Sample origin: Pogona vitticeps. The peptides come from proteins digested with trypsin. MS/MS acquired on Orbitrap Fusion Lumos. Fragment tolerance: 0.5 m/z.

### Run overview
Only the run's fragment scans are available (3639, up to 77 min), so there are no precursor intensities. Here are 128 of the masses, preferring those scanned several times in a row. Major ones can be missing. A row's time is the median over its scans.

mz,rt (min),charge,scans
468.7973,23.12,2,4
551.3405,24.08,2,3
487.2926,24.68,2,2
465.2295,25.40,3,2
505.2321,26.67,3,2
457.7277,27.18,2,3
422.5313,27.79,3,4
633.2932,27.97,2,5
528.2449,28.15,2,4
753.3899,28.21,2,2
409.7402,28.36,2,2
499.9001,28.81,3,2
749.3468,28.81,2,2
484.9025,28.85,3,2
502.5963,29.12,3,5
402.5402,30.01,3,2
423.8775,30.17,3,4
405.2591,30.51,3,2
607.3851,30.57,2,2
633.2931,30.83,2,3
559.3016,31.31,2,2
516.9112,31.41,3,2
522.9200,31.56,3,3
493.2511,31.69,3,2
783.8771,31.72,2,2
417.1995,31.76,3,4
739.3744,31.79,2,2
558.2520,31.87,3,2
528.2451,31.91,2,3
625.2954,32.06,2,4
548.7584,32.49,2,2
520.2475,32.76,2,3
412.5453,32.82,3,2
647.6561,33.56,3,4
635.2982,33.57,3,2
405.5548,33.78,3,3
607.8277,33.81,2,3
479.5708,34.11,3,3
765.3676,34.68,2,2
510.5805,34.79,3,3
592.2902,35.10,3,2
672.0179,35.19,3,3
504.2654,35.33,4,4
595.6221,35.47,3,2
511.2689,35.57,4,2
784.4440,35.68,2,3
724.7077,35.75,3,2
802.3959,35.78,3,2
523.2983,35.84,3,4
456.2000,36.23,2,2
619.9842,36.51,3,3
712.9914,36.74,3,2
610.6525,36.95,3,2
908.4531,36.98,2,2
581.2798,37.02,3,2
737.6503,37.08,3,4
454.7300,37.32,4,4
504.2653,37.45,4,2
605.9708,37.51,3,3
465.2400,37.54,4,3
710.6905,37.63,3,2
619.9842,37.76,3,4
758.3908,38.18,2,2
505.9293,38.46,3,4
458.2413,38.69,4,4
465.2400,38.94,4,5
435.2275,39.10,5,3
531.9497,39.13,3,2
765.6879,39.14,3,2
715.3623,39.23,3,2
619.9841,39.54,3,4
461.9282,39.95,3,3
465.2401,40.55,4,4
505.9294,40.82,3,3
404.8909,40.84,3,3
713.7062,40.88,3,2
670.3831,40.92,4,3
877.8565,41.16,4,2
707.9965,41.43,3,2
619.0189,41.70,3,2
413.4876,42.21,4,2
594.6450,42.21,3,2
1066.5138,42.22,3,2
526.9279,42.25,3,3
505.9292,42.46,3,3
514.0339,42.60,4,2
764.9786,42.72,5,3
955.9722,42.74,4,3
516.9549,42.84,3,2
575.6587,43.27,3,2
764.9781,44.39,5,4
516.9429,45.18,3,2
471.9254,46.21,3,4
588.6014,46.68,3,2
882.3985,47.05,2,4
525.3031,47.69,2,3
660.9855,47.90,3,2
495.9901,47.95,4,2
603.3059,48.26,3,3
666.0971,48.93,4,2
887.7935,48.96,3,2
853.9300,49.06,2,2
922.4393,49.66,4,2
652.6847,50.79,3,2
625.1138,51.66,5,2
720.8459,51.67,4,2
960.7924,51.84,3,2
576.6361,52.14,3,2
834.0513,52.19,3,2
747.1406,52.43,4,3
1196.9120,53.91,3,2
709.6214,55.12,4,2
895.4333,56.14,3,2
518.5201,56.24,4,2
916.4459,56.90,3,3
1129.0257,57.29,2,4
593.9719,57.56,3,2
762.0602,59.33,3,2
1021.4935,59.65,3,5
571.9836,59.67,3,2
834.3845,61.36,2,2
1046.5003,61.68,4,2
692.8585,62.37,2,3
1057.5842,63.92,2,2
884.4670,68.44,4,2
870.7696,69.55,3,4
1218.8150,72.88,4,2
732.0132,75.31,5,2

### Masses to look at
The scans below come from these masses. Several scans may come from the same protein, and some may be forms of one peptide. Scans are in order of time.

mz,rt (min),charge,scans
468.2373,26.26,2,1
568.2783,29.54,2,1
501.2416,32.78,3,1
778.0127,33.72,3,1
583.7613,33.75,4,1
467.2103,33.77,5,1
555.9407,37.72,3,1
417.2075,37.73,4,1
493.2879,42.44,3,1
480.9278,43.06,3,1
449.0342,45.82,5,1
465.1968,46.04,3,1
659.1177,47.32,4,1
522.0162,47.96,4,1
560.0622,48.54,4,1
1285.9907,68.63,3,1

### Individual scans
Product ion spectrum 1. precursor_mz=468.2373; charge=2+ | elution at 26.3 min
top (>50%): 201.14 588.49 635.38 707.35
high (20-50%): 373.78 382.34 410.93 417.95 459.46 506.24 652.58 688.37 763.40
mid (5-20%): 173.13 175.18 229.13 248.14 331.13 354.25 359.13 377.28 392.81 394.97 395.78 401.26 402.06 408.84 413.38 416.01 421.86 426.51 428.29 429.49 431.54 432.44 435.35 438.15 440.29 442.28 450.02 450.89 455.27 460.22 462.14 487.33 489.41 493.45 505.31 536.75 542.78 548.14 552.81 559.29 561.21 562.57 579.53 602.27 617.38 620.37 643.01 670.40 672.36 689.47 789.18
ID: DLSDKETK (99%)
Matched peaks: 248.14 (y2), 377.28 (y3), 505.31 (y4), 620.37 (y5), 707.35 (y6), 354.25 (y6^2+), 410.93 (y7^2+), 229.13 (b2), 559.29 (b5), 688.37 (b6), 487.33 (y4-H2O), 602.27 (y5-H2O), 670.40 (b6-H2O), 201.14 (a2), 459.46 (prec-H2O^2+), 689.47 (b6 13C)

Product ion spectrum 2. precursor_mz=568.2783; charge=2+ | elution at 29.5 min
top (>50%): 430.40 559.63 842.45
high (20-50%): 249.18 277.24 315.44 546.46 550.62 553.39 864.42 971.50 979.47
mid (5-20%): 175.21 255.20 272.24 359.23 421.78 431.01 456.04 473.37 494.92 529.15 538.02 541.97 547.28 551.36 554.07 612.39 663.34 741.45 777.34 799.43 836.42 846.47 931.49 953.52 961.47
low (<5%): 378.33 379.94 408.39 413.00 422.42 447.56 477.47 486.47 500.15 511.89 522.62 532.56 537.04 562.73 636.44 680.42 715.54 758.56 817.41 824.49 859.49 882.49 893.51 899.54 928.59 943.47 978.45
ID: FETERNSPR (99%)
Matched peaks: 175.21 (y1), 272.24 (y2), 359.23 (y3), 473.37 (y4), 315.44 (y5^2+), 758.56 (y6), 379.94 (y6^2+), 859.49 (y7), 430.40 (y7^2+), 494.92 (y8^2+), 277.24 (b2), 378.33 (b3), 663.34 (b5), 777.34 (b6), 864.42 (b7), 961.47 (b8), 255.20 (y2-NH3), 612.39 (y5-NH3), 741.45 (y6-NH3), 842.45 (y7-NH3), 971.50 (y8-NH3), 846.47 (b7-H2O), 943.47 (b8-H2O), 249.18 (a2), 836.42 (a7), 559.63 (prec-H2O^2+)

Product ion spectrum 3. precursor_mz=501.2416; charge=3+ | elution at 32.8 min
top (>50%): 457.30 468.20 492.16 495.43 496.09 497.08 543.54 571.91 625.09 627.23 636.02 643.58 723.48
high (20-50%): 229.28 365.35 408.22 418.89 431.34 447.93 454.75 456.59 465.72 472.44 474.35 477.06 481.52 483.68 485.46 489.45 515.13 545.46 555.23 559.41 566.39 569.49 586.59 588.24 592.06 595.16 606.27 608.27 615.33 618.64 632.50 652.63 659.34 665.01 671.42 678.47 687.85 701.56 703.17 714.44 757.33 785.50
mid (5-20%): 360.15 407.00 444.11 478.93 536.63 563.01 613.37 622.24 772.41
ID: C[+57.0215]AQYKKDGADFAK (40%); M[+15.9949]TFTAGGAIEFGQR (25%); none of these (35%)
Matched peaks, taking the likeliest candidate: 365.35 (y3), 608.27 (y6), 723.48 (y7), 571.91 (y10^2+), 636.02 (y11^2+), 671.42 (y12^2+), 360.15 (b3), 447.93 (b7^2+), 569.49 (b10^2+), 678.47 (b12^2+), 495.43 (prec-H2O^3+)

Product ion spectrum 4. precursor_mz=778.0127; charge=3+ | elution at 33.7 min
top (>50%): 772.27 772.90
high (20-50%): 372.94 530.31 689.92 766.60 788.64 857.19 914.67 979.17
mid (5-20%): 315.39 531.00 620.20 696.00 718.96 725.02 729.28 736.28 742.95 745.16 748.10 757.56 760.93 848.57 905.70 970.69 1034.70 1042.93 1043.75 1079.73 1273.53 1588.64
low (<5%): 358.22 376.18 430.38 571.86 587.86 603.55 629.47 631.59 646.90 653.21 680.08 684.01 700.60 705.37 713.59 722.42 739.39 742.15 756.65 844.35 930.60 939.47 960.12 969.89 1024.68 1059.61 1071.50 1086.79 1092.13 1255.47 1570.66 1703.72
ID: C[+57.0215]SQEDHSLNSDAEDDRKIGR (99%)
Matched peaks: 629.47 (y5), 315.39 (y5^2+), 372.94 (y6^2+), 430.38 (y7^2+), 1059.61 (y9), 530.31 (y9^2+), 587.86 (y10^2+), 631.59 (y11^2+), 745.16 (y13^2+), 788.64 (y14^2+), 857.19 (y15^2+), 914.67 (y16^2+), 979.17 (y17^2+), 653.21 (y17^3+), 696.00 (y18^3+), 1086.79 (y19^2+), 725.02 (y19^3+), 376.18 (b3), 620.20 (b5), 757.56 (b6), 844.35 (b7), 1071.50 (b9), 1273.53 (b11), 1588.64 (b14), 1703.72 (b15), 930.60 (b16^2+), 1079.73 (b19^2+), 689.92 (y18-H2O^3+), 358.22 (b3-H2O), 739.39 (b6-H2O), 939.47 (b8-H2O), 1255.47 (b11-H2O), 1570.66 (b14-H2O), 772.27 (prec-H2O^3+)

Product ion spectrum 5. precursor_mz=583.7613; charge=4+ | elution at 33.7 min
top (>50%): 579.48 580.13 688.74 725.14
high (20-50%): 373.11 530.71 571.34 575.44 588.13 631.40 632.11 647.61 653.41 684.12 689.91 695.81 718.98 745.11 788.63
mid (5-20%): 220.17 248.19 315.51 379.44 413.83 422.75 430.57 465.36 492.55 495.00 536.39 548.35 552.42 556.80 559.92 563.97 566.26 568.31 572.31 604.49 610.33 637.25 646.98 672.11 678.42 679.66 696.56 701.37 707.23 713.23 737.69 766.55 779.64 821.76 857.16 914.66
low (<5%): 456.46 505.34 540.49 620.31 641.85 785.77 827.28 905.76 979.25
The same neutral mass as scan 4, in a different charge state and at about the same time. Shared peaks include that scan's y13^2+, y14^2+, y15^2+, y16^2+, y17^2+, y17^3+, y18^3+ and y19^3+.
ID: C[+57.0215]SQEDHSLNSDAEDDRKIGR (99%)
Matched peaks: 315.51 (y5^2+), 588.13 (y10^2+), 631.40 (y11^2+), 688.74 (y12^2+), 745.11 (y13^2+), 788.63 (y14^2+), 857.16 (y15^2+), 914.66 (y16^2+), 610.33 (y16^3+), 979.25 (y17^2+), 653.41 (y17^3+), 695.81 (y18^3+), 725.14 (y19^3+), 248.19 (b2), 505.34 (b4), 620.31 (b5), 422.75 (b7^2+), 536.39 (b9^2+), 580.13 (b10^2+), 637.25 (b11^2+), 737.69 (b13^2+), 827.28 (b7-NH3), 220.17 (a2)

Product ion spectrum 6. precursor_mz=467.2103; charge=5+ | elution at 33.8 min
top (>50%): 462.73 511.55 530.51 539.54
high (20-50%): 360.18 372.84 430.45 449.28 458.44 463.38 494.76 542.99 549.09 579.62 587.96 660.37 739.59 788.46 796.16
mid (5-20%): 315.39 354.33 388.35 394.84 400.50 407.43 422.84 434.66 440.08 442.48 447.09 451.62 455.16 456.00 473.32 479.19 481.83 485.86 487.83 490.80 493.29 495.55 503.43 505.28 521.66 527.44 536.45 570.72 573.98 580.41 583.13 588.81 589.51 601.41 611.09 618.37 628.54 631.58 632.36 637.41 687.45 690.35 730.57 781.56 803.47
Same neutral mass as scan 5, in a different charge state and at about the same time. The peaks in common include that scan's b4, b7^2+, b9^2+, b11^2+, y10^2+, y11^2+ and y14^2+.
ID: C[+57.0215]SQEDHSLNSDAEDDRKIGR (99%)
Matched peaks: 473.32 (y4), 430.45 (y7^2+), 494.76 (y8^2+), 530.51 (y9^2+), 587.96 (y10^2+), 631.58 (y11^2+), 788.46 (y14^2+), 505.28 (b4), 422.84 (b7^2+), 536.45 (b9^2+), 637.41 (b11^2+)

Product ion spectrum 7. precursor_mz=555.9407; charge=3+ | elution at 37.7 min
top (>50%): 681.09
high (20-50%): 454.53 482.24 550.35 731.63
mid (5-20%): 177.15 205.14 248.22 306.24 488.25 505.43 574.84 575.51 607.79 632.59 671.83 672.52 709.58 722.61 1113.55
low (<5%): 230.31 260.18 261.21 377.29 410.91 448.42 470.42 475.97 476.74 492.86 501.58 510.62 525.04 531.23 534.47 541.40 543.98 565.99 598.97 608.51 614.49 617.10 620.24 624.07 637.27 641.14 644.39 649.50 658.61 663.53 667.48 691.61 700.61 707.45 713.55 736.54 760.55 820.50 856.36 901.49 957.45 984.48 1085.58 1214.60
Relative to scan 1, the neutral mass is about 730.34 Da heavier. Recurring here: scan 1's y2, y4 and y7^2+.
ID: GFTPDGRDLSDKETK (99%)
Matched peaks: 248.22 (y2), 505.43 (y4), 820.50 (y7), 410.91 (y7^2+), 574.84 (y10^2+), 632.59 (y11^2+), 681.09 (y12^2+), 454.53 (y12^3+), 731.63 (y13^2+), 205.14 (b2), 306.24 (b3), 565.99 (y10-H2O^2+), 722.61 (y13-H2O^2+), 482.24 (y13-H2O^3+), 177.15 (a2), 488.25 (y13^3+ or y4-NH3), 550.35 (prec-H2O^3+)

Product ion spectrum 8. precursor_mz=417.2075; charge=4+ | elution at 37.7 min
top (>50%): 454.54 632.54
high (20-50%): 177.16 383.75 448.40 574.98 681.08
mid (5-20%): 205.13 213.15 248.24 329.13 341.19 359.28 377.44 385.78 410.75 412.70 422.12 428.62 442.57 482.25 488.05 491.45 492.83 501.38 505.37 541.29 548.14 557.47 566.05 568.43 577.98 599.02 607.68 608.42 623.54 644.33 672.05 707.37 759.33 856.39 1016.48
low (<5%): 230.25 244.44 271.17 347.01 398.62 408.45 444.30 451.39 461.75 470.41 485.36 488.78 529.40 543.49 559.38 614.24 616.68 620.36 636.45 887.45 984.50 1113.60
The same neutral mass as scan 7, in a different charge state and at about the same time. Shared peaks include scan 7's b2, y2, y4, y7^2+, y10^2+, y11^2+, y12^2+ and y12^3+.
ID: GFTPDGRDLSDKETK (99%)
Matched peaks: 248.24 (y2), 377.44 (y3), 505.37 (y4), 620.36 (y5), 707.37 (y6), 410.75 (y7^2+), 574.98 (y10^2+), 383.75 (y10^3+), 632.54 (y11^2+), 681.08 (y12^2+), 454.54 (y12^3+), 488.05 (y13^3+), 205.13 (b2), 230.25 (y2-H2O), 359.28 (y3-H2O), 623.54 (y11-H2O^2+), 672.05 (y12-H2O^2+), 177.16 (a2), 412.70 (prec-H2O^4+)

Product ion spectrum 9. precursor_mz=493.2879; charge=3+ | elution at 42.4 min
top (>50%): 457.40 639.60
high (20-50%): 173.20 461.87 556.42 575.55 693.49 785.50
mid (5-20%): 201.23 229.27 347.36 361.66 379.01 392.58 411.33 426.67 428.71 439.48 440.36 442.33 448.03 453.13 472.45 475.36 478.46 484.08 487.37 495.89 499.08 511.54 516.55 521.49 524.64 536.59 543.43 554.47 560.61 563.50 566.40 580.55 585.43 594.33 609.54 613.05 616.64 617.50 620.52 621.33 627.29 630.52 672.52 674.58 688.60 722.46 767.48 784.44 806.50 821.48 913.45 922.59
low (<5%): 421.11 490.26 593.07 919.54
ID: TVKTEILHVPGQR (99%)
Matched peaks: 457.40 (y4), 556.42 (y5), 693.49 (y6), 347.36 (y6^2+), 806.50 (y7), 919.54 (y8), 575.55 (y10^2+), 639.60 (y11^2+), 426.67 (y11^3+), 201.23 (b2), 672.52 (b6), 785.50 (b7), 922.59 (b8), 461.87 (b8^2+), 511.54 (b9^2+), 440.36 (y4-NH3), 630.52 (y11-H2O^2+), 173.20 (a2)

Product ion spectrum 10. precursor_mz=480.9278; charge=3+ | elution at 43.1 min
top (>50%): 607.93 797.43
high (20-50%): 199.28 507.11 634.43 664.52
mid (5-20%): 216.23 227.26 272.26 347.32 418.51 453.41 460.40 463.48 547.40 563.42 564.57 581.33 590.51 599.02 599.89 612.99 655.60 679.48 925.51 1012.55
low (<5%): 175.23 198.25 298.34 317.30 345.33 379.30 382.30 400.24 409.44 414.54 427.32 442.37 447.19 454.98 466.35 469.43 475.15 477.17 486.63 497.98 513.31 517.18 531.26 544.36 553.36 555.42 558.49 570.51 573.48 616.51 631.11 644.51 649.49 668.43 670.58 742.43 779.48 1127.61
ID: LLSDSKYSSLTAR (99%)
Matched peaks: 175.23 (y1), 347.32 (y3), 460.40 (y4), 547.40 (y5), 634.43 (y6), 797.43 (y7), 925.51 (y8), 463.48 (y8^2+), 1012.55 (y9), 507.11 (y9^2+), 1127.61 (y10), 564.57 (y10^2+), 607.93 (y11^2+), 664.52 (y12^2+), 227.26 (b2), 644.51 (b6), 442.37 (y4-H2O), 655.60 (y12-H2O^2+), 199.28 (a2)

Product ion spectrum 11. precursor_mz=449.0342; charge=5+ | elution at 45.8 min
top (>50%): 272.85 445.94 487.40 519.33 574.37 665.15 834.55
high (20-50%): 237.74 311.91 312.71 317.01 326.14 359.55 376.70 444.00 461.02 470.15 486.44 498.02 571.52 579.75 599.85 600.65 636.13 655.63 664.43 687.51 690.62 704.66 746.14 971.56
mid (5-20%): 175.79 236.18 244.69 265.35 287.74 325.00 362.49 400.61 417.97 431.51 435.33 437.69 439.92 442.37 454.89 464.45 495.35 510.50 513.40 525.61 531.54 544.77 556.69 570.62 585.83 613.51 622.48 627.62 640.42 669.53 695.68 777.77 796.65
ID: RSDKYTYENLHFLSSKPR (99%)
Matched peaks: 574.37 (y5), 287.74 (y5^2+), 687.51 (y6), 834.55 (y7), 417.97 (y7^2+), 971.56 (y8), 486.44 (y8^2+), 599.85 (y10^2+), 664.43 (y11^2+), 746.14 (y12^2+), 498.02 (y12^3+), 796.65 (y13^2+), 636.13 (b10^2+), 704.66 (b11^2+), 470.15 (b11^3+), 519.33 (b12^3+), 669.53 (y6-H2O), 487.40 (y4 or b4), 585.83 (y14^3+ or b14^3+)

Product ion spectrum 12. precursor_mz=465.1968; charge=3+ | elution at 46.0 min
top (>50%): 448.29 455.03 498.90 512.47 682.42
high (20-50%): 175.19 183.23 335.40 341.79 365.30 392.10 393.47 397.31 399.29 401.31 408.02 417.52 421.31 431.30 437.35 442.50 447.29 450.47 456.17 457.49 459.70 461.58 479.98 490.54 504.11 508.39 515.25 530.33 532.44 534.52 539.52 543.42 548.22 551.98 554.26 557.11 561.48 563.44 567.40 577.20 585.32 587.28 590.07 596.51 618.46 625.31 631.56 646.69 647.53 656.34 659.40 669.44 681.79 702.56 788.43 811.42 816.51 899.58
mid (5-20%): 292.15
ID: MC[+57.0215]SGFEPHSWR (99%)
Matched peaks: 175.19 (y1), 448.29 (y3), 585.32 (y4), 682.42 (y5), 341.79 (y5^2+), 811.42 (y6), 479.98 (y7^2+), 551.98 (y9^2+), 292.15 (b2 or b5^2+), 508.39 (y8^2+ or b9-H2O^2+)

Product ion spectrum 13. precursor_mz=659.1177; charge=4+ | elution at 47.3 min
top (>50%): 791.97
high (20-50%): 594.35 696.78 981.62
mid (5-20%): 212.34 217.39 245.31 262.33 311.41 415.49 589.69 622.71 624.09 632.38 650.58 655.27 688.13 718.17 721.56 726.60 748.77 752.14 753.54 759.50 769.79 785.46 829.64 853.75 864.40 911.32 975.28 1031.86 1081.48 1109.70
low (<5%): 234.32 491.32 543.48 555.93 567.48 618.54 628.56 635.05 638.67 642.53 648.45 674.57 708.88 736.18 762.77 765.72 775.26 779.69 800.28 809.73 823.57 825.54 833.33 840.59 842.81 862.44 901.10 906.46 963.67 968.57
ID: FNPNVLKDSALSTHKPIEVKGPGGK (99%)
Matched peaks: 415.49 (y5), 543.48 (y6), 642.53 (y7), 981.62 (y10), 1109.70 (y11), 624.09 (y12^2+), 674.57 (y13^2+), 718.17 (y14^2+), 853.75 (y17^2+), 911.32 (y18^2+), 975.28 (y19^2+), 1031.86 (y20^2+), 1081.48 (y21^2+), 759.50 (y22^3+), 829.64 (y24^3+), 262.33 (b2), 963.67 (y10-H2O), 234.32 (a2)

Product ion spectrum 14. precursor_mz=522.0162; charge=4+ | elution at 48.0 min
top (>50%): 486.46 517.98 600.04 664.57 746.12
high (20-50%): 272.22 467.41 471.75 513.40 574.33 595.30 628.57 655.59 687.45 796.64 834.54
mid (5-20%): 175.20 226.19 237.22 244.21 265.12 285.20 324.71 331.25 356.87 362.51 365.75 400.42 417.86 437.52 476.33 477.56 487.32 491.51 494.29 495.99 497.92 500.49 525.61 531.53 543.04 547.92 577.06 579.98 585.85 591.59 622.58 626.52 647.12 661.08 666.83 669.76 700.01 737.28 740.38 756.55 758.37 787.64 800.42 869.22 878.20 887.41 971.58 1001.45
Compared with scan 11, this peptide measures about 156.10 Da lighter. Shared peaks include scan 11's y7, y8, y8^2+, y10^2+, y11^2+, y12^2+, y12^3+ and y13^2+. Shifted by that mass, divided by the ion's charge: that scan's b11^2+ to 626.52 (b10^2+ here).
ID: SDKYTYENLHFLSSKPR (99%)
Matched peaks: 175.20 (y1), 272.22 (y2), 244.21 (y4^2+), 574.33 (y5), 687.45 (y6), 834.54 (y7), 971.58 (y8), 486.46 (y8^2+), 324.71 (y8^3+), 543.04 (y9^2+), 362.51 (y9^3+), 600.04 (y10^2+), 664.57 (y11^2+), 746.12 (y12^2+), 497.92 (y12^3+), 796.64 (y13^2+), 531.53 (y13^3+), 878.20 (y14^2+), 585.85 (y14^3+), 628.57 (y15^3+), 666.83 (y16^3+), 331.25 (b3), 494.29 (b4), 595.30 (b5), 758.37 (b6), 887.41 (b7), 1001.45 (b8), 626.52 (b10^2+), 700.01 (b11^2+), 756.55 (b12^2+), 655.59 (y11-H2O^2+), 787.64 (y13-H2O^2+), 476.33 (b4-H2O), 740.38 (b6-H2O), 400.42 (y3 or y10^3+), 417.86 (y7^2+ or b10^3+)

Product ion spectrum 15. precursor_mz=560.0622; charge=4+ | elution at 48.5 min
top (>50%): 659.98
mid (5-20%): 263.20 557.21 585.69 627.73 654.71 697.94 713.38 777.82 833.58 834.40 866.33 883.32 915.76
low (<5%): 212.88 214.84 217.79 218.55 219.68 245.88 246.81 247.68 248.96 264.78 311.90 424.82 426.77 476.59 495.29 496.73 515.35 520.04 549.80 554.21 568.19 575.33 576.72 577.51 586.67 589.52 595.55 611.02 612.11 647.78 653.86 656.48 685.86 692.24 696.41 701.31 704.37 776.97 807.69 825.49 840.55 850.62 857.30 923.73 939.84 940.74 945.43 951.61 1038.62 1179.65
Relative to scan 13, the neutral mass is about 396.22 Da lighter. Moved by the same mass, divided by the ion's charge: that scan's y11 to 713.38 (y6 here), y14^2+ to 520.04 (y9^2+ here), y19^2+ to 776.97 (y14^2+ here), y21^2+ to 883.32 (y16^2+ here).
ID: FNPNVLKDSALSTHKPIEVK (99%)
Matched peaks: 713.38 (y6), 850.62 (y7), 1038.62 (y9), 520.04 (y9^2+), 776.97 (y14^2+), 883.32 (y16^2+), 697.94 (b19^3+), 696.41 (y6-NH3), 554.21 (b5-H2O), 866.33 (b16-H2O^2+)

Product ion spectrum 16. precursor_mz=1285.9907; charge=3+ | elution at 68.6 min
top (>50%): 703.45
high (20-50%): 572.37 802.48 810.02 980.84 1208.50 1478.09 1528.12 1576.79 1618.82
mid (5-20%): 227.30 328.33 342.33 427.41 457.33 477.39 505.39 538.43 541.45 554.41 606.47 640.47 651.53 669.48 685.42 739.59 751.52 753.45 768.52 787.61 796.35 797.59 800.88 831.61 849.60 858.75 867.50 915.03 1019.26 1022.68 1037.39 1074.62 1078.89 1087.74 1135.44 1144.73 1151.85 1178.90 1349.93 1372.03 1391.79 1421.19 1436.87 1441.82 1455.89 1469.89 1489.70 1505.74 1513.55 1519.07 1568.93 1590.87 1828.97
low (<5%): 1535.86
ID: SFNRTPKGWTSENIPIMITIQPTEVNVVPETEDL (99%)
Matched peaks: 477.39 (y4), 802.48 (y7), 1441.82 (y13), 505.39 (b4), 831.61 (b7), 1074.62 (b9), 1391.79 (b12), 1505.74 (b13), 753.45 (b13^2+), 1618.82 (b14), 810.02 (b14^2+), 858.75 (b15^2+), 1828.97 (b16), 980.84 (b17^2+), 1037.39 (b18^2+), 1087.74 (b19^2+), 1208.50 (b21^2+), 1372.03 (b24^2+), 1421.19 (b25^2+), 1528.12 (b27^2+), 1019.26 (b27^3+), 1135.44 (b20-H2O^2+), 1519.07 (b27-H2O^2+), 1590.87 (a14), 606.47 (b5 or y5), 685.42 (b6-H2O or y6-H2O), 703.45 (y6 or b6), 915.03 (b16^2+ or b24^3+)

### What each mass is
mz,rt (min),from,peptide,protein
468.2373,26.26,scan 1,DLSDKETK,PVALB
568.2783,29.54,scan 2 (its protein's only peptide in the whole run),FETERNSPR,LDB3 (rests on one peptide)
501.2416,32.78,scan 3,C[+57.0215]AQYKKDGADFAK (only a guess),"ALDOA, if the peptide is right"
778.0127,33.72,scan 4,C[+57.0215]SQEDHSLNSDAEDDRKIGR,LMCD1
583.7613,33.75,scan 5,C[+57.0215]SQEDHSLNSDAEDDRKIGR,LMCD1
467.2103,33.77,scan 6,C[+57.0215]SQEDHSLNSDAEDDRKIGR,LMCD1
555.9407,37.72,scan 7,GFTPDGRDLSDKETK,PVALB
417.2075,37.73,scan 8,GFTPDGRDLSDKETK,PVALB
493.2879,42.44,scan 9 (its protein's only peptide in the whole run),TVKTEILHVPGQR,PRR33 (rests on one peptide)
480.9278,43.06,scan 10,LLSDSKYSSLTAR,LMCD1
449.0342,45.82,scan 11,RSDKYTYENLHFLSSKPR,MYOZ2
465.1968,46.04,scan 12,MC[+57.0215]SGFEPHSWR,LMCD1
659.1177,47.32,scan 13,FNPNVLKDSALSTHKPIEVKGPGGK,LDB3
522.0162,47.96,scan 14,SDKYTYENLHFLSSKPR,MYOZ2
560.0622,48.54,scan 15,FNPNVLKDSALSTHKPIEVK,LDB3
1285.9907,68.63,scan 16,SFNRTPKGWTSENIPIMITIQPTEVNVVPETEDL,MYOZ2

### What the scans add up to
- Scans 1, 7 and 8: 2 peptides of Parvalbumin (PVALB, A0A6J0T480). These scans cover residues 70-84 of its 110 residues.
- Scans 4, 5, 6, 10 and 12: 3 peptides of LIM and cysteine-rich domains protein 1 isoform X1 (LMCD1, A0A6J0TF00). These scans cover residues 29-39 and 47-79 of its 360 residues.
- Scans 11, 14 and 16: 3 peptides of Myozenin-2 (MYOZ2, A0A6J0STT9). These scans cover residues 67-84 and 234-267 of its 267 residues.
- Scans 13 and 15: 2 peptides of LIM domain-binding protein 3 isoform X5 (LDB3, A0A6J0UQT4). These scans cover residues 122-146 of its 740 residues.